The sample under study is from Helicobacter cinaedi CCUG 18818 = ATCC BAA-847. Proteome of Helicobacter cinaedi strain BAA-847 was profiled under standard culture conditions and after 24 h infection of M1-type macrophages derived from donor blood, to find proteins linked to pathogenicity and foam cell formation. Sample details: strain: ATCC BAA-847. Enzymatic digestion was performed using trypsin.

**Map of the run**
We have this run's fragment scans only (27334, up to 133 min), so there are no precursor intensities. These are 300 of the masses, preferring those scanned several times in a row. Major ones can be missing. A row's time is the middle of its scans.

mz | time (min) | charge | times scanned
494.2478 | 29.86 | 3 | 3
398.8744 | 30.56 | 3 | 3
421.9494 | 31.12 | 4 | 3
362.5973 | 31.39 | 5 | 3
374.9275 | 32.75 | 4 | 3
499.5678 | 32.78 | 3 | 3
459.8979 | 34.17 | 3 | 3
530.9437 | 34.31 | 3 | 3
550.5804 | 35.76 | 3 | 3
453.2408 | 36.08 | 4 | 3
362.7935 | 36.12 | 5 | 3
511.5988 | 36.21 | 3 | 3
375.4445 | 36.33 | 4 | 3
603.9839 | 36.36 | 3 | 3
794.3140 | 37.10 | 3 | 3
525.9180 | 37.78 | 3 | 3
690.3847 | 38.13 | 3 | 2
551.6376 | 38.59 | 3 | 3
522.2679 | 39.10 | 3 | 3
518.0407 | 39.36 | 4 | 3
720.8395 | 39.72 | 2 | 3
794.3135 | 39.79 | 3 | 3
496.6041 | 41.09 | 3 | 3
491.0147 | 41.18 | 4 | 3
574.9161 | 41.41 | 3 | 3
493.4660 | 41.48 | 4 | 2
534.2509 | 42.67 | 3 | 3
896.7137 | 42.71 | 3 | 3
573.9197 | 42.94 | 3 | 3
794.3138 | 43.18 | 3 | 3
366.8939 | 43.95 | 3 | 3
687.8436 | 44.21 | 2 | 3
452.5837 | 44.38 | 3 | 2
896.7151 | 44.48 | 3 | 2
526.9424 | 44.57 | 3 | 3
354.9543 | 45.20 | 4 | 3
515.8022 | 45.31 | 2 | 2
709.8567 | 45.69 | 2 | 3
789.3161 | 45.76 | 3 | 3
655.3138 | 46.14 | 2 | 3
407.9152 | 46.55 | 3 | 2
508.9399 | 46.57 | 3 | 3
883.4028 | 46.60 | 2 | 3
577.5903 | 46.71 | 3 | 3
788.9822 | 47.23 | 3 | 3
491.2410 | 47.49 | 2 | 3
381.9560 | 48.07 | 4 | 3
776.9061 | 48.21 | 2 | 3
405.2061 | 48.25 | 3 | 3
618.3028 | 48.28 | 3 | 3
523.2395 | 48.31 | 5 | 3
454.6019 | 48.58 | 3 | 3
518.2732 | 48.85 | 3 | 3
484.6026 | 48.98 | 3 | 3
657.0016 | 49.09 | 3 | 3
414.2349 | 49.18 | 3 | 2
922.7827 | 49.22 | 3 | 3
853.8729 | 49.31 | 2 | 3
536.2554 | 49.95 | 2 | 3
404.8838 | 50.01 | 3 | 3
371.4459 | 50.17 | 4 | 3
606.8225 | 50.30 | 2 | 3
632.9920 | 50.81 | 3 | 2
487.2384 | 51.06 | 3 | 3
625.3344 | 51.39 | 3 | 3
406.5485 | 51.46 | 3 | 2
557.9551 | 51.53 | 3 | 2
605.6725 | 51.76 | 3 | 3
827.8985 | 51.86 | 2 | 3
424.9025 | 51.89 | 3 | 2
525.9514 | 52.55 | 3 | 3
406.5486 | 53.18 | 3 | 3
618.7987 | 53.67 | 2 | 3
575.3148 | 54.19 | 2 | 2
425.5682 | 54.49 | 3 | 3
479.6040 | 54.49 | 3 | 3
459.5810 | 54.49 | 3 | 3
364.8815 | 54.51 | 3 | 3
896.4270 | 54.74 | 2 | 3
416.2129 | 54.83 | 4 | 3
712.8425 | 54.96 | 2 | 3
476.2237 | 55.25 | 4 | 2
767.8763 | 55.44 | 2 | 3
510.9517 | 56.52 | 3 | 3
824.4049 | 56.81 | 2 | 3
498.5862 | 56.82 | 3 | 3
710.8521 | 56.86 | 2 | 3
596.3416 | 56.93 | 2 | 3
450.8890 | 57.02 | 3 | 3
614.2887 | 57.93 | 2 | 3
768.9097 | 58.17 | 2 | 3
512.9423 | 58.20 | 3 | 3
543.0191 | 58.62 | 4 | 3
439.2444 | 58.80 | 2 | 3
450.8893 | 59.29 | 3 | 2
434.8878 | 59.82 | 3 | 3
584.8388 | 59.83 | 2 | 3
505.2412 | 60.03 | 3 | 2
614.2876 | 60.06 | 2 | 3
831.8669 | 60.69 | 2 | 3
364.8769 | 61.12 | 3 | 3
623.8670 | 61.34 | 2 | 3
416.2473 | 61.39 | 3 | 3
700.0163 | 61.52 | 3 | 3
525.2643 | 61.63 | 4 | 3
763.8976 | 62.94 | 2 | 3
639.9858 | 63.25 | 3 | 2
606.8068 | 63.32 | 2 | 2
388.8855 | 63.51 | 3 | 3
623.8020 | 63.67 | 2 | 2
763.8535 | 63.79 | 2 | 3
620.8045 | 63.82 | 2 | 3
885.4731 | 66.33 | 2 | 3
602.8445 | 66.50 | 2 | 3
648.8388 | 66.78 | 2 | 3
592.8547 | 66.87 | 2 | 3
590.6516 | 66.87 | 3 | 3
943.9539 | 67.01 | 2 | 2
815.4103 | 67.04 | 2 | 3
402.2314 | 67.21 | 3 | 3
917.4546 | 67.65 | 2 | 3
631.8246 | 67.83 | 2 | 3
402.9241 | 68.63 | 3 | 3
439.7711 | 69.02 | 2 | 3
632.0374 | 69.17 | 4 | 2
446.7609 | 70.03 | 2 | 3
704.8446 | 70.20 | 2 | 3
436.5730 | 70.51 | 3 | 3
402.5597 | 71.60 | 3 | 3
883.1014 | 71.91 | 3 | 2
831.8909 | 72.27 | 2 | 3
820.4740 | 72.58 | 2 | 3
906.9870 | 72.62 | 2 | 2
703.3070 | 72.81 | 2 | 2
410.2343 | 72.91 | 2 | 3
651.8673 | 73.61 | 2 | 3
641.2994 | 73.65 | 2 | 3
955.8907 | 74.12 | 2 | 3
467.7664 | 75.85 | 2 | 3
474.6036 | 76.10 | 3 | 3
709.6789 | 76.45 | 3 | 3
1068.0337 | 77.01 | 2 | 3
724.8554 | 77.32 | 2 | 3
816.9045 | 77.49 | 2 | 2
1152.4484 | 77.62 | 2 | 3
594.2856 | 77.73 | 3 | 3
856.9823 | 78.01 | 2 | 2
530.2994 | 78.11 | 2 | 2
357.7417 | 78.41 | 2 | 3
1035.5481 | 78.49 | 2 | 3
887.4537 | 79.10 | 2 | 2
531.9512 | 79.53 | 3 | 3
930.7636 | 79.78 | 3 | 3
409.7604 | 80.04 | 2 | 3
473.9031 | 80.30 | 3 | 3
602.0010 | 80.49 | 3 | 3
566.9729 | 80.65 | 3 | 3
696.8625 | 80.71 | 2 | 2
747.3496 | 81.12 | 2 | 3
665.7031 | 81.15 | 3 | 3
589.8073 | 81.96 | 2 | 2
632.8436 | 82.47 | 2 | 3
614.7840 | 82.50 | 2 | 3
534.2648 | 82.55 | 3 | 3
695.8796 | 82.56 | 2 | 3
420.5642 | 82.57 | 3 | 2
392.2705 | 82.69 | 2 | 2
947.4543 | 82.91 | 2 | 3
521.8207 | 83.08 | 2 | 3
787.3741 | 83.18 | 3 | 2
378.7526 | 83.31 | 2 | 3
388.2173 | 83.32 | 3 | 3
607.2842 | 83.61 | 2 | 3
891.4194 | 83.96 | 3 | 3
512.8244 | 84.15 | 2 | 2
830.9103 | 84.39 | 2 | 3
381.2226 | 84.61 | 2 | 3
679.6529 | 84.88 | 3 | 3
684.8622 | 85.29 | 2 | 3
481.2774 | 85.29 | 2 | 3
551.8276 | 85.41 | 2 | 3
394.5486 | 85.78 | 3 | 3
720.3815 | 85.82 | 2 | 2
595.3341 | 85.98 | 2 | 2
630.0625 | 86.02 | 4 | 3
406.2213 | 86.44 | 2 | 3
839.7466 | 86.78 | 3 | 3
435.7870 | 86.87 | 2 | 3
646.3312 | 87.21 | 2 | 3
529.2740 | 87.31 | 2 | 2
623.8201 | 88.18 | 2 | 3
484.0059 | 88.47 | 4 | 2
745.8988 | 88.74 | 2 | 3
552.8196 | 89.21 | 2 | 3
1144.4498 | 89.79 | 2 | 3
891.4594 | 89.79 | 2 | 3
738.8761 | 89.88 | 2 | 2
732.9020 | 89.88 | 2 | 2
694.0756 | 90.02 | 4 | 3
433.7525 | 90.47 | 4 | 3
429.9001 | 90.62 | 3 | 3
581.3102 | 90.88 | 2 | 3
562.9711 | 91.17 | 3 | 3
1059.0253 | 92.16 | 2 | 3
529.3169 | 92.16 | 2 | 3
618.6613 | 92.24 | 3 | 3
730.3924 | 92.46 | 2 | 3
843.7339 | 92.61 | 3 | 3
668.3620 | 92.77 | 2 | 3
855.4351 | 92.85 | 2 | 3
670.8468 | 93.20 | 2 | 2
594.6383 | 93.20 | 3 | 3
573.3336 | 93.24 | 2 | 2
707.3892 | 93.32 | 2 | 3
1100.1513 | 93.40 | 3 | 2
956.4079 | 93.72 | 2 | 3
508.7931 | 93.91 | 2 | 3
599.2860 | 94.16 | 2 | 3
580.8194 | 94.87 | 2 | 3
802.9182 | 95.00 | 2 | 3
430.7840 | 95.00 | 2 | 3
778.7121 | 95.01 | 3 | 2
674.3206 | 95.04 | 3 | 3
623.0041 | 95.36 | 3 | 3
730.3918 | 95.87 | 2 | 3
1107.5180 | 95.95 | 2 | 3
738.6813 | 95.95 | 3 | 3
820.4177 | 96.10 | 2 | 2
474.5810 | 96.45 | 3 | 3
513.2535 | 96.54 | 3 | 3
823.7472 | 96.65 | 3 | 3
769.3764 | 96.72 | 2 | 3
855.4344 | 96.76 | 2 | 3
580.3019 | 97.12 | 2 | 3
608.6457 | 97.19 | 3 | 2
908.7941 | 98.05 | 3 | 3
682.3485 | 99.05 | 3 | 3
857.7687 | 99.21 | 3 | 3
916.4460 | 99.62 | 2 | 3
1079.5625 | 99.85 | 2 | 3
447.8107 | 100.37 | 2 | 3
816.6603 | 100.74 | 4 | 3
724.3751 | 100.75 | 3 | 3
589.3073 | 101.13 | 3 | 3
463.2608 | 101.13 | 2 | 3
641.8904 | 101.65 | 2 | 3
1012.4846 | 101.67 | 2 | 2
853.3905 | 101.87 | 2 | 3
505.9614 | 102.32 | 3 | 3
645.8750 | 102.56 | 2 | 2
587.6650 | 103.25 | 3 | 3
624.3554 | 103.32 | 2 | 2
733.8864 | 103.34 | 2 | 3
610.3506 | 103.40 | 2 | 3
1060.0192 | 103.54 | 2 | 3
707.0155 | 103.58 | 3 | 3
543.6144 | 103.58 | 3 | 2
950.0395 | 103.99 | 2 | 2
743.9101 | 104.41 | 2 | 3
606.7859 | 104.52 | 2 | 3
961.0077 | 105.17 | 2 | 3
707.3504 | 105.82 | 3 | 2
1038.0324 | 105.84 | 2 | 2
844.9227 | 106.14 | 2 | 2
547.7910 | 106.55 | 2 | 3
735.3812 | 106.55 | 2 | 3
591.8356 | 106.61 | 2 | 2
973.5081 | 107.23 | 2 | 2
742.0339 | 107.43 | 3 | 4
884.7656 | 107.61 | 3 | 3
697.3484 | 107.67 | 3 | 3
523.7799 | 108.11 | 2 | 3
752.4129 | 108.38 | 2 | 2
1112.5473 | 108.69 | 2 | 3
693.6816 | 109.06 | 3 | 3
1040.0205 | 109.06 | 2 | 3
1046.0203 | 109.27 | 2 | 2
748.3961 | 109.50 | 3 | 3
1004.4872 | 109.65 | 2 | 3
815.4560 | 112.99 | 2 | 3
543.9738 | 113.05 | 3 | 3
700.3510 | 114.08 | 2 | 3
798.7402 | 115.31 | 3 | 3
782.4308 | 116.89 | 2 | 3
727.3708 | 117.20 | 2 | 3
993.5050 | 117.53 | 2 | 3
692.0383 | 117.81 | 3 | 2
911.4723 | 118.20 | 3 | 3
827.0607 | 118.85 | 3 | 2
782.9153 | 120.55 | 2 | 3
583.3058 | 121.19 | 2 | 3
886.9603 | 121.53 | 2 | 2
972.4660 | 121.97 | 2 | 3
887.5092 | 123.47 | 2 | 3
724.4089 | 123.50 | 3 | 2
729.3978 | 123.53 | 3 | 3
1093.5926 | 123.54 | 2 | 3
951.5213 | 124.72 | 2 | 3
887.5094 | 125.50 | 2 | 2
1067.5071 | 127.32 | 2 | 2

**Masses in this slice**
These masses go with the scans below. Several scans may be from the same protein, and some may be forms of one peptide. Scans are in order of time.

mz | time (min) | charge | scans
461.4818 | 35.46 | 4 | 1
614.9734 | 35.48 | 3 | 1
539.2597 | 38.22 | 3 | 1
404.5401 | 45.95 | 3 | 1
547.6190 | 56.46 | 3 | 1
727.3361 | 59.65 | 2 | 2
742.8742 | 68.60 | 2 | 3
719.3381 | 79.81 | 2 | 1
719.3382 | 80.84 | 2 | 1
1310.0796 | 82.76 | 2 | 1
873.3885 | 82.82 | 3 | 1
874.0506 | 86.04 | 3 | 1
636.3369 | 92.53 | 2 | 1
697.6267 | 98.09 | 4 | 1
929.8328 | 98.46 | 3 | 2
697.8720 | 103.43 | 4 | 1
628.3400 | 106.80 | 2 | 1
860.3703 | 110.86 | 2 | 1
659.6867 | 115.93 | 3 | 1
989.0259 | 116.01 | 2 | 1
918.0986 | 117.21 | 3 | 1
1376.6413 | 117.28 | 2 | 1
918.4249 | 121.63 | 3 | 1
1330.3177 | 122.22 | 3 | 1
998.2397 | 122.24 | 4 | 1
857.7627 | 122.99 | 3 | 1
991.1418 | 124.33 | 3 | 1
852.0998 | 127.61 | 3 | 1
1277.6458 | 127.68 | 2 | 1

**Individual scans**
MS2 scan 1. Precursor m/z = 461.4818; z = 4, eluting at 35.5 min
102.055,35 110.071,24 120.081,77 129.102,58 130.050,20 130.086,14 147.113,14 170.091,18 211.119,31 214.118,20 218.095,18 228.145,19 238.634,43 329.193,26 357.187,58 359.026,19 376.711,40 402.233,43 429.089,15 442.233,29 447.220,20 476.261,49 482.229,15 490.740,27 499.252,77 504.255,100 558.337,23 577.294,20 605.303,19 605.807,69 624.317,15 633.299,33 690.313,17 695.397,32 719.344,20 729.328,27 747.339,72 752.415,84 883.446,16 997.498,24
Match: AREFEGGVNMGHRPGTK (0.99)
Peak annotations: 102.06 is imm E, 110.07 is imm H, 120.08 is imm F, 129.10 is y1-H2O, 130.09 is y1-NH3, 147.11 is y1, 170.09 is b3-H2O++, 211.12 is b2-NH3, 214.12 is internal VN, 228.15 is b2, 329.19 is a3, 357.19 is b3, 376.71 is y7++, 402.23 is y4, 442.23 is y8++, 447.22 is y13+++, 476.26 is a4, 482.23 is internal MGHR, 490.74 is y9-NH3++, 499.25 is y9++, 504.26 is b4, 558.34 is y5, 577.29 is y11++, 605.30 is a5, 605.81 is y12++, 633.30 is b5, 690.31 is b6, 695.40 is y6, 719.34 is a7, 729.33 is b7-H2O, 747.34 is b7, 752.42 is y7, 997.50 is y9

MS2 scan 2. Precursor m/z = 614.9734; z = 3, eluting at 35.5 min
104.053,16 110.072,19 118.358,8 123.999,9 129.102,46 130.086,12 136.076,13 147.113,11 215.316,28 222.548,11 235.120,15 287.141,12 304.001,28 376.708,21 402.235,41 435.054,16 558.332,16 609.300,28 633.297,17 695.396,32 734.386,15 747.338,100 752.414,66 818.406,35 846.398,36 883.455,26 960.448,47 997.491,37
Same neutral mass as scan 1, at another charge and at about the same time. Recurring here: that scan's b7, y1, y4, y5, y6, y7, y7++ and y9.
Match: AREFEGGVNMGHRPGTK (0.99)
Peak annotations: 104.05 is imm M, 110.07 is imm H, 129.10 is y1-H2O, 130.09 is y1-NH3, 147.11 is y1, 376.71 is y7++, 402.24 is y4, 558.33 is y5, 609.30 is prec-NH3+++, 633.30 is b5, 695.40 is y6, 747.34 is b7, 752.41 is y7, 846.40 is b8, 883.46 is y8, 960.45 is b9, 997.49 is y9

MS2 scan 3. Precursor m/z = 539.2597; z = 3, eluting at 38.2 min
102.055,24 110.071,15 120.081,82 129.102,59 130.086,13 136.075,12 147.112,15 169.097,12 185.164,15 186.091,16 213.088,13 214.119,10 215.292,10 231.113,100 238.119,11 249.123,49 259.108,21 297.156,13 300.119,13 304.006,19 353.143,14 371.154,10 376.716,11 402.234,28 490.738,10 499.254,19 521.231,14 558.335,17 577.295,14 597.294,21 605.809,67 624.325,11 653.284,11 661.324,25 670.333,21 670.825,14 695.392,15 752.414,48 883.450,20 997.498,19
Compared with scan 1, the neutral mass is about 227.14 Da lighter. Recurring here: that scan's y5, y6, y7, y7++, y9, y9++, y11++ and y12++.
Match: EFEGGVNMGHRPGTK (0.99)
Peak annotations: 102.06 is a1, 110.07 is imm H, 120.08 is imm F, 129.10 is y1-H2O, 130.09 is y1-NH3, 147.11 is y1, 214.12 is internal VN, 249.12 is a2, 259.11 is b2-H2O, 376.72 is y7++, 402.23 is y4, 490.74 is y9-NH3++, 499.25 is y9++, 558.34 is y5, 577.30 is y11++, 597.29 is y12-NH3++, 605.81 is y12++, 661.32 is y13-H2O++, 670.33 is y13++, 695.39 is y6, 752.41 is y7, 883.45 is y8, 997.50 is y9

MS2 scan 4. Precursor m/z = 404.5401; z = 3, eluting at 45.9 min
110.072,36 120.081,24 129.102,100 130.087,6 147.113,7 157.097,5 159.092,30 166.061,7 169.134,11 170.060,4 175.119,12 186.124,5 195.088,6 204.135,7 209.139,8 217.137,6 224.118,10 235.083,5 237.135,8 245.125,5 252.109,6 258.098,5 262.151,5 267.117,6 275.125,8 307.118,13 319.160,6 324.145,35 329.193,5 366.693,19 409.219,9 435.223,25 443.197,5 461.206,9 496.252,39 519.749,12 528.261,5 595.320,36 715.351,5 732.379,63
Match: GVWHHVSFSR (0.99)
Peak annotations: 110.07 is imm H, 120.08 is imm F, 129.10 is a2, 157.10 is b2, 159.09 is imm W, 175.12 is y1, 209.14 is internal HV-CO, 237.14 is internal HV, 245.13 is y2-NH3, 262.15 is y2, 275.13 is internal HH, 324.15 is internal WH, 366.69 is y6++, 409.22 is y3, 435.22 is y7++, 461.21 is internal WHH, 496.25 is y4, 519.75 is y8-NH3++, 528.26 is y8++, 595.32 is y5, 715.35 is y6-NH3, 732.38 is y6

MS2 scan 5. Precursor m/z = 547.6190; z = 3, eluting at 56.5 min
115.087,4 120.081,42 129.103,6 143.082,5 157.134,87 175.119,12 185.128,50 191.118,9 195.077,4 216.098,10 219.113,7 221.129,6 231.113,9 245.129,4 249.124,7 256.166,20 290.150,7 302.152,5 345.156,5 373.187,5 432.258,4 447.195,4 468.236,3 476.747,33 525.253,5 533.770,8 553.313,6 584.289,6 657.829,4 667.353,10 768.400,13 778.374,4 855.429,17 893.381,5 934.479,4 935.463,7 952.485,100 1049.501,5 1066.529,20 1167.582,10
Match: ALAAFTNPSTNSYKR (0.99)
Peak annotations: 115.09 is internal AA-CO, 120.08 is imm F, 143.08 is internal AA, 157.13 is a2, 175.12 is y1, 185.13 is b2, 191.12 is internal AF-CO, 216.10 is internal TN, 219.11 is internal AF, 221.13 is internal FT-CO, 231.11 is internal FT-H2O, 249.12 is internal FT, 256.17 is b3, 290.15 is internal AAF, 468.24 is y8-NH3++, 476.75 is y8++, 525.25 is y9-NH3++, 533.77 is y9++, 553.31 is y4, 584.29 is y10++, 657.83 is y11++, 667.35 is y5, 768.40 is y6, 855.43 is y7, 934.48 is y8-H2O, 935.46 is y8-NH3, 952.49 is y8, 1049.50 is y9-NH3, 1066.53 is y9, 1167.58 is y10

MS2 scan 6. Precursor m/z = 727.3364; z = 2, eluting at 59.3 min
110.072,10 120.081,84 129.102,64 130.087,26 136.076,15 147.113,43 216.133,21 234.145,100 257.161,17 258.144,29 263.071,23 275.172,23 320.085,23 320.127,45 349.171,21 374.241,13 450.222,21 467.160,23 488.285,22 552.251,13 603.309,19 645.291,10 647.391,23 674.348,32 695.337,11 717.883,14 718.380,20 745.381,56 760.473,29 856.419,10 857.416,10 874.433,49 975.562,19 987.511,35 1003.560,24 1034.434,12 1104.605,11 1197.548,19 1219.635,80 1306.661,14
Match: FGDM[Oxidation]LEAADNVQK (0.99)
Peak annotations: 120.08 is imm F, 129.10 is y1-H2O, 130.09 is y1-NH3, 147.11 is y1, 257.16 is y2-H2O, 258.14 is y2-NH3, 263.07 is internal DM[Oxidation], 275.17 is y2, 320.13 is b3, 374.24 is y3, 467.16 is b4, 488.29 is y4, 603.31 is y5, 645.29 is y12-NH3++, 674.35 is y6, 695.34 is prec-CH4SO++, 745.38 is y7, 856.42 is y8-H2O, 857.42 is y8-H2O iso1, 874.43 is y8, 987.51 is y9
Another precursor seems to contribute: RLITYLNETDSK, charge 2, m/z 726.89; its peaks: 234.15 is y2, 349.17 is y3, 450.22 is y4, 647.39 is b5, 760.47 is b6, 1003.56 is b8, 1104.61 is b9, 1219.64 is b10, 1306.66 is b11

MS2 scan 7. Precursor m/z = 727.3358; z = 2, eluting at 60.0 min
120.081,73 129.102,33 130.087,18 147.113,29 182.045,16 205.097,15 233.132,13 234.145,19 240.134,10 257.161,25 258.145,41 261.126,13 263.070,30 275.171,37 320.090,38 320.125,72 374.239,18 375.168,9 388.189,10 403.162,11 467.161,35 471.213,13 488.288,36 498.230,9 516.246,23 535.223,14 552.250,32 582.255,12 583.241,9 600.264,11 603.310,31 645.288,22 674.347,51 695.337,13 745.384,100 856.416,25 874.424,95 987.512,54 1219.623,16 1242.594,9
Same precursor as scan 6. Shared peaks include that scan's y2, y3, y4, y5, y6, y7, y8 and y9.
Match: FGDM[Oxidation]LEAADNVQK (0.99)
Peak annotations: 120.08 is imm F, 129.10 is y1-H2O, 130.09 is y1-NH3, 147.11 is y1, 205.10 is b2, 233.13 is internal M[Oxidation]L-CO, 257.16 is y2-H2O, 258.15 is y2-NH3, 261.13 is internal M[Oxidation]L, 263.07 is internal DM[Oxidation], 275.17 is y2, 320.09 is internal GDM[Oxidation], 320.13 is b3, 374.24 is y3, 403.16 is b4-CH4SO, 467.16 is b4, 488.29 is y4, 516.25 is b5-CH4SO, 603.31 is y5, 645.29 is y12-NH3++, 674.35 is y6, 695.34 is prec-CH4SO++, 745.38 is y7, 856.42 is y8-H2O, 874.42 is y8, 987.51 is y9, 1242.59 is y12-CH4SO

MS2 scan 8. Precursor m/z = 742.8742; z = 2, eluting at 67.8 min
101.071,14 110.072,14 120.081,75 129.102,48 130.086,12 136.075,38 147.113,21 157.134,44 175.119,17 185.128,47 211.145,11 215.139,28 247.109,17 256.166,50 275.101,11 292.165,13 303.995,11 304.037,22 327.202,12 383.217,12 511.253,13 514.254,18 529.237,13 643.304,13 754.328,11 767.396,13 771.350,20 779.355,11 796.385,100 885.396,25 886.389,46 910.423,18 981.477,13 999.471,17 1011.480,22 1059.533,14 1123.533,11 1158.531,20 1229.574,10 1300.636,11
Against scan 5, this peptide measures about 156.10 Da lighter. The peaks in common include scan 5's b2 and b3. Shifted by that mass: scan 5's y5 to 511.25 (y4 here), y8 to 796.39 (y7 here), y9 to 910.42 (y8 here), y10 to 1011.48 (y9 here).
Match: ALAAFTNPSTNSYK (0.99)
Peak annotations: 120.08 is imm F, 129.10 is y1-H2O, 130.09 is y1-NH3, 136.08 is imm Y, 147.11 is y1, 157.13 is a2, 185.13 is b2, 256.17 is b3, 292.17 is y2-H2O, 327.20 is b4, 511.25 is y4, 779.36 is y7-NH3, 796.39 is y7, 910.42 is y8, 1011.48 is y9, 1158.53 is y10, 1229.57 is y11, 1300.64 is y12

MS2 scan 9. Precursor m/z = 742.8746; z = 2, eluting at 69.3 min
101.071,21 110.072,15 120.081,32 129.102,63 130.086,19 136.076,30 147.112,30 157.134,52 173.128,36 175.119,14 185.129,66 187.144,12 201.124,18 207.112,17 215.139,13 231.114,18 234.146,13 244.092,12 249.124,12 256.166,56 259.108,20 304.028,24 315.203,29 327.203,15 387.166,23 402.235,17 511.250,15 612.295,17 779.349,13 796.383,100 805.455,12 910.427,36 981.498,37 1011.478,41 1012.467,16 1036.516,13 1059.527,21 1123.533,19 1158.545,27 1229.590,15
Same precursor as scan 8. Shared peaks include scan 8's b4, y1, y4, y7, y8, y9, y10 and y11.
Match: ALAAFTNPSTNSYK (0.99)
Peak annotations: 120.08 is imm F, 129.10 is y1-H2O, 130.09 is y1-NH3, 136.08 is imm Y, 147.11 is y1, 157.13 is a2, 185.13 is b2, 231.11 is internal FT-H2O, 249.12 is internal FT, 256.17 is b3, 327.20 is b4, 511.25 is y4, 612.30 is y5, 779.35 is y7-NH3, 796.38 is y7, 910.43 is y8, 1011.48 is y9, 1158.55 is y10, 1229.59 is y11

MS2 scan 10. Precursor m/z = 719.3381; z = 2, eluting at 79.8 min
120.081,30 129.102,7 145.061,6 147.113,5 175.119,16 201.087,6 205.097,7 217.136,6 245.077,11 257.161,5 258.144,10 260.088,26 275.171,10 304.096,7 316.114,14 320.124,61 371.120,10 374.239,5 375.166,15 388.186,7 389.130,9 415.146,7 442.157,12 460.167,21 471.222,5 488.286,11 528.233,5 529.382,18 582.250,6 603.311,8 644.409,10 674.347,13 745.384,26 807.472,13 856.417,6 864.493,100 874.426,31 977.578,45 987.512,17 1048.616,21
Compared with scan 7, this peptide measures about 16.00 Da lighter. The peaks in common include that scan's y2, y3, y4, y5, y6, y7, y8 and y9.
Match: FGDMLEAADNVQK (0.99)
Peak annotations: 120.08 is imm F, 129.10 is y1-H2O, 147.11 is y1, 205.10 is b2, 257.16 is y2-H2O, 258.14 is y2-NH3, 275.17 is y2, 304.10 is internal GDM, 320.12 is b3, 374.24 is y3, 488.29 is y4, 603.31 is y5, 674.35 is y6, 745.38 is y7, 856.42 is y8-H2O, 874.43 is y8, 987.51 is y9

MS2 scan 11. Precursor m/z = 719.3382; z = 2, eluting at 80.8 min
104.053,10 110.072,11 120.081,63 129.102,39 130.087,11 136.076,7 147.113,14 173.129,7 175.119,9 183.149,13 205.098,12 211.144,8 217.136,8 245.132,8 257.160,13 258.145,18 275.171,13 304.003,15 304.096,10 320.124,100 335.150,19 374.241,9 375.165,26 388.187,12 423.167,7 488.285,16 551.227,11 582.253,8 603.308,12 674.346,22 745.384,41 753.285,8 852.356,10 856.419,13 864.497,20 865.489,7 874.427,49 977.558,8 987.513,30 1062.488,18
The same precursor as scan 10. Shared peaks include scan 10's y2, y3, y4, y5, y6, y7, y8 and y9.
Match: FGDMLEAADNVQK (0.99)
Peak annotations: 104.05 is imm M, 120.08 is imm F, 129.10 is y1-H2O, 130.09 is y1-NH3, 147.11 is y1, 205.10 is b2, 217.14 is internal ML-CO, 245.13 is internal ML, 257.16 is y2-H2O, 258.15 is y2-NH3, 275.17 is y2, 304.10 is internal GDM, 320.12 is b3, 374.24 is y3, 488.29 is y4, 603.31 is y5, 674.35 is y6, 745.38 is y7, 856.42 is y8-H2O, 874.43 is y8, 987.51 is y9

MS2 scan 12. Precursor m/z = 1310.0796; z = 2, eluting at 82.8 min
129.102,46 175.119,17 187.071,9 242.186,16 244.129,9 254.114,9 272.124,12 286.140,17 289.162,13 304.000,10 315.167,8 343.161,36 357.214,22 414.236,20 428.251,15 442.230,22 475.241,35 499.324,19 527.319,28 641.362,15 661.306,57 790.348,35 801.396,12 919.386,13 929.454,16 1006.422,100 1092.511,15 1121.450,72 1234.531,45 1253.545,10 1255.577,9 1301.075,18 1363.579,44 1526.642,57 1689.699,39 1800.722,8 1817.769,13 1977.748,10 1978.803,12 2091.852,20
Match: IKDAVNC[Carbamidomethyl]QYYEIDSEEGEWNR selected as M+1 (0.99)
Peak annotations: 175.12 is y1, 187.07 is internal DA, 242.19 is b2, 244.13 is internal KD, 286.14 is internal DAV, 289.16 is y2, 315.17 is internal KDA, 357.21 is b3, 414.24 is internal KDAV, 428.25 is b4, 475.24 is y3, 499.32 is a5, 527.32 is b5, 641.36 is b6, 661.31 is y5, 790.35 is y6, 801.40 is b7, 919.39 is y7, 929.45 is b8, 1006.42 is y8, 1092.51 is b9, 1121.45 is y9, 1234.53 is y10, 1255.58 is b10, 1301.08 is prec-NH3++, 1363.58 is y11, 1526.64 is y12, 1689.70 is y13, 1800.72 is y14-NH3, 1817.77 is y14, 2091.85 is y16

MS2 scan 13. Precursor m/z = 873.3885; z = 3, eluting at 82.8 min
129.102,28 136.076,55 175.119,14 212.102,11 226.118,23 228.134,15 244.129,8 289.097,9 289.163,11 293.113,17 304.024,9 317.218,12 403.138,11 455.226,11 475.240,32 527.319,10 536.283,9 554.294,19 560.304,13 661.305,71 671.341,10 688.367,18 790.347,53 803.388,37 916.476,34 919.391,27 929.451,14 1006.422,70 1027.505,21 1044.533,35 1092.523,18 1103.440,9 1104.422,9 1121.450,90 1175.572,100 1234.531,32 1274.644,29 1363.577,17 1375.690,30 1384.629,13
Match: IKDAVNC[Carbamidomethyl]QYYEIDSEEGEWNR (0.99)
Peak annotations: 136.08 is imm Y, 175.12 is y1, 244.13 is internal KD, 289.10 is internal C[Carbamidomethyl]Q, 289.16 is y2, 293.11 is internal YE, 403.14 is internal NC[Carbamidomethyl]Q, 475.24 is y3, 527.32 is b5, 661.31 is y5, 790.35 is y6, 919.39 is y7, 929.45 is b8, 1006.42 is y8, 1092.52 is b9, 1103.44 is y9-H2O, 1104.42 is y9-NH3, 1121.45 is y9, 1234.53 is y10, 1363.58 is y11, 1384.63 is b11

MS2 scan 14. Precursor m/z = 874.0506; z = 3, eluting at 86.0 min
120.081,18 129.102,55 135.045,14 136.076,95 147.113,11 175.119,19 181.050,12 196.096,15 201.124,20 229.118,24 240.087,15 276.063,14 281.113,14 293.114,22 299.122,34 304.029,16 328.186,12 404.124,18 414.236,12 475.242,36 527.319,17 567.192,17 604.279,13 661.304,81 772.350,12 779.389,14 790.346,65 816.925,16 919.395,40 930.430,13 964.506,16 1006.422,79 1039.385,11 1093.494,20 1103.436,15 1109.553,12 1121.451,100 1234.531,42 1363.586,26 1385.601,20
Match: IKDAVN[Deamidated]C[Carbamidomethyl]QYYEIDSEEGEWNR selected as M+1 (0.65); IKDAVNC[Carbamidomethyl]Q[Deamidated]YYEIDSEEGEWNR selected as M+1 (0.25)
Peak annotations for the leading candidate: 136.08 is imm Y, 175.12 is y1, 201.12 is internal ID-CO, 229.12 is internal ID, 276.06 is internal N[Deamidated]C[Carbamidomethyl], 293.11 is internal YE, 404.12 is internal N[Deamidated]C[Carbamidomethyl]Q, 414.24 is internal KDAV, 475.24 is y3, 527.32 is b5, 604.28 is y4, 661.30 is y5, 790.35 is y6, 919.40 is y7, 930.43 is b8, 1006.42 is y8, 1093.49 is b9, 1103.44 is y9-H2O, 1121.45 is y9, 1234.53 is y10, 1363.59 is y11, 1385.60 is b11

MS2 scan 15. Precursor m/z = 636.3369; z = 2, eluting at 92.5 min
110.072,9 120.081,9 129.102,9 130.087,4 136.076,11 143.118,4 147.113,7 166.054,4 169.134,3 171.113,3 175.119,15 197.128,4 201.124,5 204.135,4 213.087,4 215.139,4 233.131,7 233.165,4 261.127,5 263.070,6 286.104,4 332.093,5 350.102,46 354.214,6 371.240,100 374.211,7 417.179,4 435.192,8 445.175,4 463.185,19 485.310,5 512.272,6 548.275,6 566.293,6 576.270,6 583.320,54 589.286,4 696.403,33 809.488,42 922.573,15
Match: SDM[Oxidation]ILIPDPVR (0.99)
Peak annotations: 169.13 is internal PV-CO, 175.12 is y1, 197.13 is internal PV, 213.09 is internal PD, 233.13 is internal M[Oxidation]I-CO, 261.13 is internal M[Oxidation]I, 263.07 is internal DM[Oxidation], 286.10 is b3-CH4SO, 332.09 is b3-H2O, 350.10 is b3, 354.21 is y3-NH3, 371.24 is y3, 374.21 is internal M[Oxidation]IL, 435.19 is a4, 445.18 is b4-H2O, 463.19 is b4, 512.27 is b5-CH4SO, 548.28 is a5, 566.29 is y5-NH3, 576.27 is b5, 583.32 is y5, 696.40 is y6, 809.49 is y7, 922.57 is y8

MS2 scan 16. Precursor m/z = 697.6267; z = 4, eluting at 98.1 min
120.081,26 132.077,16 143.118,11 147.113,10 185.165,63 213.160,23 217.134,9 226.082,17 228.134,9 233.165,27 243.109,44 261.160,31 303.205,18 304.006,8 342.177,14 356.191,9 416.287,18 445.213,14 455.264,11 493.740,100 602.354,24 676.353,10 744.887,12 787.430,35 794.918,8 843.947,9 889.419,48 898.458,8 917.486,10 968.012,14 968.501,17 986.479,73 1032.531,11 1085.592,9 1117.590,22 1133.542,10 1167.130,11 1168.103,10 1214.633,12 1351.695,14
Match: VLNQVGLETFVVHHEVAQGQGEIGVK (0.99)
Peak annotations: 120.08 is imm F, 147.11 is y1, 185.17 is a2, 213.16 is b2, 228.13 is internal LN, 243.11 is internal NQ, 303.21 is y3, 342.18 is internal NQV, 356.19 is internal LNQ, 416.29 is y4, 455.26 is b4, 602.35 is y6, 676.35 is y13++, 744.89 is y14++, 787.43 is y8, 843.95 is y16++, 898.46 is y9-NH3, 917.49 is y17++, 968.01 is y18++, 968.50 is y10-H2O, 1032.53 is y19++, 1085.59 is y11, 1117.59 is y21++, 1167.13 is y22++, 1214.63 is y12, 1351.70 is y13

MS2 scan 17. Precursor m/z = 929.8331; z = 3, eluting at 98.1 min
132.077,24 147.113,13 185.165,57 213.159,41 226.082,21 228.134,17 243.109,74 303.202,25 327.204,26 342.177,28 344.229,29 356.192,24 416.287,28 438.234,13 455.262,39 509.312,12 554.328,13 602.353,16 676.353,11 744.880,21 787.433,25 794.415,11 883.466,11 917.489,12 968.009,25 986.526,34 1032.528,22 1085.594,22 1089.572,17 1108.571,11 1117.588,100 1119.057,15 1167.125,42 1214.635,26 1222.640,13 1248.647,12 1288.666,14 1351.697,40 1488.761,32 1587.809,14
Same neutral mass as scan 16, in a different charge state and at about the same time. Recurring here: scan 16's y13, y13++, y14++, y17++, y18++, y19++, y21++ and y22++.
Match: VLNQVGLETFVVHHEVAQGQGEIGVK (0.99)
Peak annotations: 147.11 is y1, 185.17 is a2, 213.16 is b2, 228.13 is internal LN, 243.11 is internal NQ, 303.20 is y3, 327.20 is b3, 342.18 is internal NQV, 356.19 is internal LNQ, 416.29 is y4, 438.23 is b4-NH3, 455.26 is b4, 554.33 is b5, 602.35 is y6, 676.35 is y13++, 744.88 is y14++, 787.43 is y8, 794.42 is y15++, 917.49 is y17++, 968.01 is y18++, 986.53 is y10, 1032.53 is y19++, 1085.59 is y11, 1108.57 is y21-H2O++, 1117.59 is y21++, 1167.13 is y22++, 1214.64 is y12, 1222.64 is y23-NH3++, 1351.70 is y13, 1488.76 is y14, 1587.81 is y15

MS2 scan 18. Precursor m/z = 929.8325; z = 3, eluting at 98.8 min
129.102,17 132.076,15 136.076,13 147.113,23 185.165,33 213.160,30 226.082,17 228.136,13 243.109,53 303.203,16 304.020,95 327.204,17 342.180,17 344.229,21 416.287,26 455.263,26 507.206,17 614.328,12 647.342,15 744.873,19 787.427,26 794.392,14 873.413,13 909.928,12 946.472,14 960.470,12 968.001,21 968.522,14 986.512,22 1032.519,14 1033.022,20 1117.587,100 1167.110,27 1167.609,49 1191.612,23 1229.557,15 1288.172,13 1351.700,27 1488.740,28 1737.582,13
Same precursor as scan 17. Shared peaks include scan 17's y10, y13, y14, y14++, y18++, y19++, y21++ and y22++.
Match: VLNQVGLETFVVHHEVAQGQGEIGVK (0.99)
Peak annotations: 129.10 is y1-H2O, 147.11 is y1, 185.17 is a2, 213.16 is b2, 228.14 is internal LN, 243.11 is internal NQ, 303.20 is y3, 327.20 is b3, 342.18 is internal NQV, 416.29 is y4, 455.26 is b4, 744.87 is y14++, 787.43 is y8, 968.00 is y18++, 968.52 is y10-H2O, 986.51 is y10, 1032.52 is y19++, 1033.02 is y19++ iso1, 1117.59 is y21++, 1167.11 is y22++, 1167.61 is y22++ iso1, 1288.17 is y24++, 1351.70 is y13, 1488.74 is y14

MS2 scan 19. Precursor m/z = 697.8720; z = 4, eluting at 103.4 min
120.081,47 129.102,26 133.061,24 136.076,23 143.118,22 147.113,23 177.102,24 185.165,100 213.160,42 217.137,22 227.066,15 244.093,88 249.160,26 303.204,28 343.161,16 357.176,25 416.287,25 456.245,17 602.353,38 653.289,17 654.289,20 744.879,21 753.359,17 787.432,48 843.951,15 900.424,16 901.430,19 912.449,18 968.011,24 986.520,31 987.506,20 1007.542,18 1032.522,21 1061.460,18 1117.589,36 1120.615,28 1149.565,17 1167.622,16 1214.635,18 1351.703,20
Against scan 16, this peptide measures about 0.98 Da heavier. Recurring here: scan 16's y8, y12, y13, y14++, y16++, y18++, y19++ and y21++. Shifted by that mass: that scan's b4 to 456.25.
Match: VLN[Deamidated]QVGLETFVVHHEVAQGQGEIGVK (0.70); VLNQ[Deamidated]VGLETFVVHHEVAQGQGEIGVK (0.15)
Peak annotations for the leading candidate: 120.08 is imm F, 129.10 is y1-H2O, 147.11 is y1, 185.17 is a2, 213.16 is b2, 244.09 is internal N[Deamidated]Q, 303.20 is y3, 343.16 is internal N[Deamidated]QV, 357.18 is internal LN[Deamidated]Q, 416.29 is y4, 456.25 is b4, 602.35 is y6, 744.88 is y14++, 787.43 is y8, 843.95 is y16++, 968.01 is y18++, 986.52 is y10, 1032.52 is y19++, 1117.59 is y21++, 1214.64 is y12, 1351.70 is y13

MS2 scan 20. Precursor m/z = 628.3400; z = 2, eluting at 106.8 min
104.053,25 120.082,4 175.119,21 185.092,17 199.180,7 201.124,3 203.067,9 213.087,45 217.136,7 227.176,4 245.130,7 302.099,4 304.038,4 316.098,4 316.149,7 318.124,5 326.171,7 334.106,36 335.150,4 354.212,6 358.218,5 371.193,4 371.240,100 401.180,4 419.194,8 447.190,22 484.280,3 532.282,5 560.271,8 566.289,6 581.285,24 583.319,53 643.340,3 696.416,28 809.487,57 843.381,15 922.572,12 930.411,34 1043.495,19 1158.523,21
Relative to scan 15, this peptide measures about 15.99 Da lighter. The peaks in common include scan 15's y1, y3, y5, y7 and y8. Shifted by that mass: scan 15's b3 to 334.11, b4 to 447.19, b5 to 560.27.
Match: SDMILIPDPVR (0.99)
Peak annotations: 104.05 is imm M, 175.12 is y1, 185.09 is internal PD-CO, 199.18 is internal IL-CO, 203.07 is b2, 213.09 is internal PD, 217.14 is internal MI-CO, 227.18 is internal IL, 245.13 is internal MI, 316.10 is b3-H2O, 326.17 is internal IPD, 334.11 is b3, 354.21 is y3-NH3, 358.22 is internal MIL, 371.24 is y3, 419.19 is a4, 447.19 is b4, 532.28 is a5, 560.27 is b5, 566.29 is y5-NH3, 583.32 is y5, 809.49 is y7, 922.57 is y8

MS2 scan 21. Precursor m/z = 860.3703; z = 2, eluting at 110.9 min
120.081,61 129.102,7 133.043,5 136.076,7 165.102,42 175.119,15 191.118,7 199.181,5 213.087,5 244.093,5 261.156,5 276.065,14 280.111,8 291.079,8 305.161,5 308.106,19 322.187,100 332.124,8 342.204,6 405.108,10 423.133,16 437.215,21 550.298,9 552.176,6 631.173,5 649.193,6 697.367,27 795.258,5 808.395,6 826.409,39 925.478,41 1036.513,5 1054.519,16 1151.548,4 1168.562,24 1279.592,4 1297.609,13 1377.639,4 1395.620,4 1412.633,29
Match: FC[Carbamidomethyl]DENEVEFIDFR (0.99)
Peak annotations: 120.08 is imm F, 133.04 is imm C(cam), 175.12 is y1, 244.09 is internal EN, 276.07 is internal C[Carbamidomethyl]D, 280.11 is a2, 305.16 is y2-NH3, 308.11 is b2, 322.19 is y2, 405.11 is internal C[Carbamidomethyl]DE, 423.13 is b3, 437.22 is y3, 550.30 is y4, 552.18 is b4, 649.19 is b5-NH3, 697.37 is y5, 795.26 is b6, 808.40 is y6-H2O, 826.41 is y6, 925.48 is y7, 1036.51 is y8-H2O, 1054.52 is y8, 1168.56 is y9, 1279.59 is y10-H2O, 1297.61 is y10, 1412.63 is y11

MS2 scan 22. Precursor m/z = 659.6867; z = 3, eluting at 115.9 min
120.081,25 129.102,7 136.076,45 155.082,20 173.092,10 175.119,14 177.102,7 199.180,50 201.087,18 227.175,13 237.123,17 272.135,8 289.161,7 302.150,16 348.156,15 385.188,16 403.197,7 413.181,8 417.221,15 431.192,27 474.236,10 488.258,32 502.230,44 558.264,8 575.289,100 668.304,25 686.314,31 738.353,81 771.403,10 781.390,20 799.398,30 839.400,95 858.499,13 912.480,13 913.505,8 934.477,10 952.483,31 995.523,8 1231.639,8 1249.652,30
Match: LIPGFEAPSILTYSAQNR (0.99)
Peak annotations: 120.08 is imm F, 136.08 is imm Y, 155.08 is internal PG, 173.09 is internal EA-CO, 175.12 is y1, 199.18 is a2, 201.09 is internal EA, 227.18 is b2, 272.14 is y2-NH3, 289.16 is y2, 302.15 is internal PGF, 348.16 is internal FEA, 417.22 is y3, 431.19 is internal PGFE, 488.26 is y4, 502.23 is internal PGFEA, 558.26 is y5-NH3, 575.29 is y5, 738.35 is y6, 839.40 is y7, 912.48 is b9, 934.48 is y8-H2O, 952.48 is y8, 1231.64 is y11-H2O, 1249.65 is y11

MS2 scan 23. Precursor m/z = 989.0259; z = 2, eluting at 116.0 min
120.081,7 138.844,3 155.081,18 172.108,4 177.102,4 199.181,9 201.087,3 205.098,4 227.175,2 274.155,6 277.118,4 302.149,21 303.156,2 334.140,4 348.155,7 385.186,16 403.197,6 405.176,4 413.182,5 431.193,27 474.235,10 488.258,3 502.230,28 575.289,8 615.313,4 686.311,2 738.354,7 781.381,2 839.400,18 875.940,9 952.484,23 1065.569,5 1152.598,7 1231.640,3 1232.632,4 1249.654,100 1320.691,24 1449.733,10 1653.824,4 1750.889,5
Same neutral mass as scan 22, at another charge and at about the same time. Shared peaks include scan 22's b2, y4, y5, y6, y7, y8 and y11.
Match: LIPGFEAPSILTYSAQNR (0.99)
Peak annotations: 120.08 is imm F, 155.08 is internal PG, 177.10 is internal GF-CO, 199.18 is a2, 201.09 is internal EA, 205.10 is internal GF, 227.18 is b2, 277.12 is internal FE, 302.15 is internal PGF, 334.14 is internal GFE, 348.16 is internal FEA, 405.18 is internal GFEA, 431.19 is internal PGFE, 488.26 is y4, 502.23 is internal PGFEA, 575.29 is y5, 738.35 is y6, 839.40 is y7, 875.94 is y16++, 952.48 is y8, 1065.57 is y9, 1152.60 is y10, 1231.64 is y11-H2O, 1232.63 is y11-NH3, 1249.65 is y11, 1320.69 is y12, 1449.73 is y13, 1653.82 is y15, 1750.89 is y16

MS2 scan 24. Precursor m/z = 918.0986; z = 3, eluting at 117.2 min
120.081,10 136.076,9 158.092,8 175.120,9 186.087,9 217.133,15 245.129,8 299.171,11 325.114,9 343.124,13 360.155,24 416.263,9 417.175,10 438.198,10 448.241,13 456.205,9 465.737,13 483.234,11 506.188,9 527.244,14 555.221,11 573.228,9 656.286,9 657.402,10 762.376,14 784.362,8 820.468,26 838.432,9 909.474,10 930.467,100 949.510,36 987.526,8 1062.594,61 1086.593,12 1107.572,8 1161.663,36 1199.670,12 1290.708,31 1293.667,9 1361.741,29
Match: NAIDEGSFEGVPFDGSSIPAWQSVDK (0.60)
Peak annotations: 120.08 is imm F, 158.09 is a2, 186.09 is b2, 299.17 is b3, 360.16 is internal PFD, 417.18 is internal PFDG, 448.24 is y4, 465.74 is y8++, 483.23 is internal PAWQ, 762.38 is y6, 930.47 is y8

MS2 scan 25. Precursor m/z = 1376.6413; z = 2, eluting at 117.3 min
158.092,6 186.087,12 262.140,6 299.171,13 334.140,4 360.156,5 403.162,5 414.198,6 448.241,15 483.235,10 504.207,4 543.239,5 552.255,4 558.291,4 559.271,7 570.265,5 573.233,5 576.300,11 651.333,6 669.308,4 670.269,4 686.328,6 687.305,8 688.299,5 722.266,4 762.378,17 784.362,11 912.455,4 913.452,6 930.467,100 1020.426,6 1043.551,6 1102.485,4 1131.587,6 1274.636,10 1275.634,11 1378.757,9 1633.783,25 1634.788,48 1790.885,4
Match: NAIDEGSFEGVPFDGSSIPAWQSVDK (0.99)
Peak annotations: 158.09 is a2, 186.09 is b2, 262.14 is y2, 299.17 is b3, 334.14 is internal FEG, 360.16 is internal PFD, 414.20 is b4, 448.24 is y4, 483.24 is internal PAWQ, 504.21 is internal PFDGS, 543.24 is b5, 558.29 is y5-H2O, 559.27 is y5-NH3, 570.27 is internal PAWQS, 576.30 is y5, 670.27 is b7-NH3, 686.33 is y13-H2O++, 762.38 is y6, 912.46 is y8-H2O, 930.47 is y8, 1020.43 is b10, 1043.55 is y9, 1274.64 is y12, 1275.63 is y12 iso1, 1633.78 is y15, 1634.79 is y15 iso1

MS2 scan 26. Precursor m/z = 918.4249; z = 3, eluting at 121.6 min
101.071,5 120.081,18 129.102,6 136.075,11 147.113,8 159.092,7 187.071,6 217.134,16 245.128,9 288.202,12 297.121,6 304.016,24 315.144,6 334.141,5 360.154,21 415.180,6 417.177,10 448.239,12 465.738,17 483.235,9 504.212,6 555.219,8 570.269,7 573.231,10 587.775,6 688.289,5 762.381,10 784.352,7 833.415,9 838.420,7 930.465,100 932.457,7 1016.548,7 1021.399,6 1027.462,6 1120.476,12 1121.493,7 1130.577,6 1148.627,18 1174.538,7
Against scan 25, this peptide measures about 0.98 Da heavier. The peaks in common include that scan's y4, y6 and y8. Moved by the same mass: scan 25's b2 to 187.07, b4 to 415.18, b10 to 1021.40.
Match: N[Deamidated]AIDEGSFEGVPFDGSSIPAWQSVDK (0.90)
Peak annotations: 101.07 is imm Q, 120.08 is imm F, 129.10 is y1-H2O, 147.11 is y1, 159.09 is imm W, 187.07 is b2, 217.13 is internal PF-CO, 245.13 is internal PF, 315.14 is internal WQ, 334.14 is internal FEG, 360.15 is internal PFD, 415.18 is b4, 417.18 is internal PFDG, 448.24 is y4, 465.74 is y8++, 483.24 is internal PAWQ, 504.21 is internal PFDGS, 570.27 is internal PAWQS, 762.38 is y6, 833.42 is y7, 930.47 is y8, 1021.40 is b10, 1120.48 is b11, 1130.58 is y10

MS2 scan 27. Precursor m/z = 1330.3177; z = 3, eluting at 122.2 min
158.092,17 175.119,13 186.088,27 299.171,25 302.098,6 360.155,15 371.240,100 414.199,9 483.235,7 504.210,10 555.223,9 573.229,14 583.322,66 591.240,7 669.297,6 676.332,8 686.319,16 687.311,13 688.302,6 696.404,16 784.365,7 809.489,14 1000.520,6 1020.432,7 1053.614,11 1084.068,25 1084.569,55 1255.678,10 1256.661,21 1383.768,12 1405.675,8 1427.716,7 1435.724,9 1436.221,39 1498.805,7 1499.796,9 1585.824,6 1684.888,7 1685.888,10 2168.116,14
Relative to scan 25, this peptide measures about 1236.66 Da heavier. Shared peaks include that scan's b2, b3, b4 and b10. Moved by the same mass: scan 25's y2 to 1498.81 (y13 here), y4 to 1684.89 (y15 here).
Match: NAIDEGSFEGVPFDGSSIPAWQSVDKSDMILIPDPVR (0.90)
Peak annotations: 158.09 is a2, 175.12 is y1, 186.09 is b2, 299.17 is b3, 302.10 is internal DEG, 360.16 is internal PFD, 371.24 is y3, 414.20 is b4, 483.24 is internal PAWQ, 504.21 is internal PFDGS, 583.32 is y5, 591.24 is internal PFDGSS, 696.40 is y6, 809.49 is y7, 1020.43 is b10, 1053.61 is y9, 1084.07 is y19++, 1084.57 is y19++ iso1, 1255.68 is y11, 1383.77 is y12, 1435.72 is y26++, 1498.81 is y13, 1499.80 is y13 iso1, 1684.89 is y15, 1685.89 is y15 iso1

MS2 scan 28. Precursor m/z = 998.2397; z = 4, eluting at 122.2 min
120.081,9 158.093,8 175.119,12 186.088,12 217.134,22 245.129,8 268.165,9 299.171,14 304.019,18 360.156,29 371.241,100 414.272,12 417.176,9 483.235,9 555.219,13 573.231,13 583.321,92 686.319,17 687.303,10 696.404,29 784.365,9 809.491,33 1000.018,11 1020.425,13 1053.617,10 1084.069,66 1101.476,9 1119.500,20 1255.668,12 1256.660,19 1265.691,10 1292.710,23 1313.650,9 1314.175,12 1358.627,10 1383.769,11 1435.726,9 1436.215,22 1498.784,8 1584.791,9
Match: NAIDEGSFEGVPFDGSSIPAWQSVDKSDMILIPDPVR selected as M+1 (0.90)
Peak annotations: 120.08 is imm F, 158.09 is a2, 175.12 is y1, 186.09 is b2, 217.13 is internal PF-CO, 245.13 is internal PF, 299.17 is b3, 360.16 is internal PFD, 371.24 is y3, 417.18 is internal PFDG, 483.24 is internal PAWQ, 583.32 is y5, 687.30 is b7, 696.40 is y6, 809.49 is y7, 1000.02 is y17++, 1020.43 is b10, 1053.62 is y9, 1084.07 is y19++, 1101.48 is b11-H2O, 1119.50 is b11, 1255.67 is y11, 1313.65 is y24++, 1358.63 is b26-H2O++, 1383.77 is y12, 1435.73 is y26++, 1498.78 is y13

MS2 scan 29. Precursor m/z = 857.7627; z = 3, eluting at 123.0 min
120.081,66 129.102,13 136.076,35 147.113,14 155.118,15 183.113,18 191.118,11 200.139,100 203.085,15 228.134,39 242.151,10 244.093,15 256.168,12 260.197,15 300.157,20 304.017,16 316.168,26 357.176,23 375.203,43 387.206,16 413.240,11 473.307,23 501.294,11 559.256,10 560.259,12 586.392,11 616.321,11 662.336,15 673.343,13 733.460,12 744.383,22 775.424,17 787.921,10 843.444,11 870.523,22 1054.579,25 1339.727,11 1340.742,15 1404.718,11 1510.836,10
Match: NLFAGDSYQGLSDM[Oxidation]ALHFLGGVLK selected as M+2 (0.75); NLFAGDSYQ[Deamidated]GLSDM[Oxidation]ALHFLGGVLK selected as M+1 (0.10)
The extra dalton could be deamidation or an isotope peak.
Peak annotations for the leading candidate: 120.08 is imm F, 129.10 is y1-H2O, 136.08 is imm Y, 147.11 is y1, 200.14 is a2, 228.13 is b2, 244.09 is internal AGD, 260.20 is y2, 375.20 is b3, 473.31 is y5, 586.39 is y6, 733.46 is y7, 870.52 is y8

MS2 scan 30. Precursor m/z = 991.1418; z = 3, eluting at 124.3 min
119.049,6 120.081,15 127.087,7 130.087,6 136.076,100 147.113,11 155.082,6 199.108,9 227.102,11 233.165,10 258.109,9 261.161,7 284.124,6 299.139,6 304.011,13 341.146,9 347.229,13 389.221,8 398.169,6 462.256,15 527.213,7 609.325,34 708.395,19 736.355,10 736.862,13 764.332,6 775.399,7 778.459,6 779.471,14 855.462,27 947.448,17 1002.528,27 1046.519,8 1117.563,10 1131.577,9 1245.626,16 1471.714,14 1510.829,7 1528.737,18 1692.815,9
Match: FLQESGIGDVAYYGPENEFFVFDSIK (0.99)
Peak annotations: 120.08 is imm F, 127.09 is internal GP-CO, 130.09 is y1-NH3, 136.08 is imm Y, 147.11 is y1, 155.08 is internal GP, 199.11 is internal PE-CO, 227.10 is internal PE, 233.17 is a2, 258.11 is internal QE, 261.16 is b2, 284.12 is internal GPE, 341.15 is internal PEN, 347.23 is y3, 389.22 is b3, 398.17 is internal AYY, 462.26 is y4, 609.33 is y5, 708.40 is y6, 736.36 is y12++, 736.86 is y12++ iso1, 764.33 is internal PENEFF, 775.40 is b7, 855.46 is y7, 947.45 is b9, 1002.53 is y8, 1046.52 is b10, 1117.56 is b11, 1131.58 is y9, 1245.63 is y10, 1471.71 is y12, 1528.74 is y13

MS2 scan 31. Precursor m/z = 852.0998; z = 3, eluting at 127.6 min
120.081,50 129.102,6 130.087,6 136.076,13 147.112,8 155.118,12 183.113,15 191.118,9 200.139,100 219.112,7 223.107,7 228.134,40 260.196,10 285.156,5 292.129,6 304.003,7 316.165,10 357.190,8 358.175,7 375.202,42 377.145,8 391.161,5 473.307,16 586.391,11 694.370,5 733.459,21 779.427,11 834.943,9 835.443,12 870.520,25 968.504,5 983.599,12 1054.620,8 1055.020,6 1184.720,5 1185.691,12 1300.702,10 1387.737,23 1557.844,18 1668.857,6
Match: NLFAGDSYQGLSDMALHFLGGVLK selected as M+1 (0.99)
Peak annotations: 120.08 is imm F, 129.10 is y1-H2O, 130.09 is y1-NH3, 136.08 is imm Y, 147.11 is y1, 191.12 is internal FA-CO, 200.14 is a2, 219.11 is internal FA, 228.13 is b2, 260.20 is y2, 292.13 is internal YQ, 357.19 is b3-H2O, 358.18 is b3-NH3, 375.20 is b3, 391.16 is internal FAGD, 473.31 is y5, 586.39 is y6, 694.37 is y13++, 733.46 is y7, 779.43 is y15++, 834.94 is y16-NH3++, 835.44 is y16-NH3++ iso1, 870.52 is y8, 968.50 is y18++, 983.60 is y9, 1300.70 is y12, 1387.74 is y13, 1557.84 is y15

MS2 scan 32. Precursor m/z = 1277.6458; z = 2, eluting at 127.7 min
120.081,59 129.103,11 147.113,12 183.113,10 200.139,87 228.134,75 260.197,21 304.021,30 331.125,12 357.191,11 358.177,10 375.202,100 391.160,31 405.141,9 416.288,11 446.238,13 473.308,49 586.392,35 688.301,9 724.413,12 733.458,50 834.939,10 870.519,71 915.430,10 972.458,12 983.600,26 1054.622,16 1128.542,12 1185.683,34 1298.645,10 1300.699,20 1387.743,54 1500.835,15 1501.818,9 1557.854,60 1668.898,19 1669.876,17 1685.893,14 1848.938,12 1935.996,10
Match: NLFAGDSYQGLSDMALHFLGGVLK selected as M+1 (0.99)
Peak annotations: 120.08 is imm F, 129.10 is y1-H2O, 147.11 is y1, 200.14 is a2, 228.13 is b2, 260.20 is y2, 331.13 is internal AGDS, 357.19 is b3-H2O, 358.18 is b3-NH3, 375.20 is b3, 391.16 is internal FAGD, 405.14 is internal SDMA, 416.29 is y4, 446.24 is b4, 473.31 is y5, 586.39 is y6, 688.30 is b7-NH3, 733.46 is y7, 834.94 is y16-NH3++, 870.52 is y8, 983.60 is y9, 1185.68 is y11, 1300.70 is y12, 1387.74 is y13, 1500.84 is y14, 1557.85 is y15, 1668.90 is y16-NH3, 1685.89 is y16, 1848.94 is y17, 1936.00 is y18

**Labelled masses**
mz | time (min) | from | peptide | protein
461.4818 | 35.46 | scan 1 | AREFEGGVNMGHRPGTK | glnA
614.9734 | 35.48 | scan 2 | AREFEGGVNMGHRPGTK | glnA
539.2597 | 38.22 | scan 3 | EFEGGVNMGHRPGTK | glnA
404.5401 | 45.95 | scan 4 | GVWHHVSFSR | glnA
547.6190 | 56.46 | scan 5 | ALAAFTNPSTNSYKR | glnA
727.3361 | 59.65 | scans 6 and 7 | FGDM[Oxidation]LEAADNVQK | glnA
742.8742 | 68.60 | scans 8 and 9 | ALAAFTNPSTNSYK | glnA
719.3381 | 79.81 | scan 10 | FGDMLEAADNVQK | glnA
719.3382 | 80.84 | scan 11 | FGDMLEAADNVQK | glnA
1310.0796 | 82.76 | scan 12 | IKDAVNC[Carbamidomethyl]QYYEIDSEEGEWNR selected as M+1 | glnA
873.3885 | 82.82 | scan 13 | IKDAVNC[Carbamidomethyl]QYYEIDSEEGEWNR | glnA
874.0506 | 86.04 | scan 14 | IKDAVN[Deamidated]C[Carbamidomethyl]QYYEIDSEEGEWNR selected as M+1 (uncertain) | glnA
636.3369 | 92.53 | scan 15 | SDM[Oxidation]ILIPDPVR | glnA
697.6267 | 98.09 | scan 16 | VLNQVGLETFVVHHEVAQGQGEIGVK | glnA
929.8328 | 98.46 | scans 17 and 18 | VLNQVGLETFVVHHEVAQGQGEIGVK | glnA
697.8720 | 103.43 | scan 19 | VLN[Deamidated]QVGLETFVVHHEVAQGQGEIGVK (uncertain) | glnA
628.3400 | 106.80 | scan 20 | SDMILIPDPVR | glnA
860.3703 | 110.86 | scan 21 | FC[Carbamidomethyl]DENEVEFIDFR | glnA
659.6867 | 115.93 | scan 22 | LIPGFEAPSILTYSAQNR | glnA
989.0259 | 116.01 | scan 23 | LIPGFEAPSILTYSAQNR | glnA
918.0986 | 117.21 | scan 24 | NAIDEGSFEGVPFDGSSIPAWQSVDK (uncertain) | glnA, if the peptide is right
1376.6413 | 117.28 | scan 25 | NAIDEGSFEGVPFDGSSIPAWQSVDK | glnA
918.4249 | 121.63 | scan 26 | N[Deamidated]AIDEGSFEGVPFDGSSIPAWQSVDK | glnA
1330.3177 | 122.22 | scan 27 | NAIDEGSFEGVPFDGSSIPAWQSVDKSDMILIPDPVR | glnA
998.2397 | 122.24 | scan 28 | NAIDEGSFEGVPFDGSSIPAWQSVDKSDMILIPDPVR selected as M+1 | glnA
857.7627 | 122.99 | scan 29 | NLFAGDSYQGLSDM[Oxidation]ALHFLGGVLK selected as M+2 (uncertain) | glnA
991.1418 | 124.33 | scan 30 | FLQESGIGDVAYYGPENEFFVFDSIK | glnA
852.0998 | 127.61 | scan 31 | NLFAGDSYQGLSDMALHFLGGVLK selected as M+1 | glnA
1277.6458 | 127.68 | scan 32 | NLFAGDSYQGLSDMALHFLGGVLK selected as M+1 | glnA

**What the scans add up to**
- Scans 1, 2, 3, 4, 5, 6, 7, 8, 9, 10, 11, 12, 13, 14, 15, 16, 17, 18, 19, 20, 21, 22, 23, 25, 26, 27, 28, 29, 30, 31 and 32: 15 peptides of Glutamine synthetase (glnA, A0ABN0BC61). These scans cover residues 30-42, 48-94, 135-198, 220-258, 301-324 and 328-360 of its 492 residues. Scan 24 may belong here too.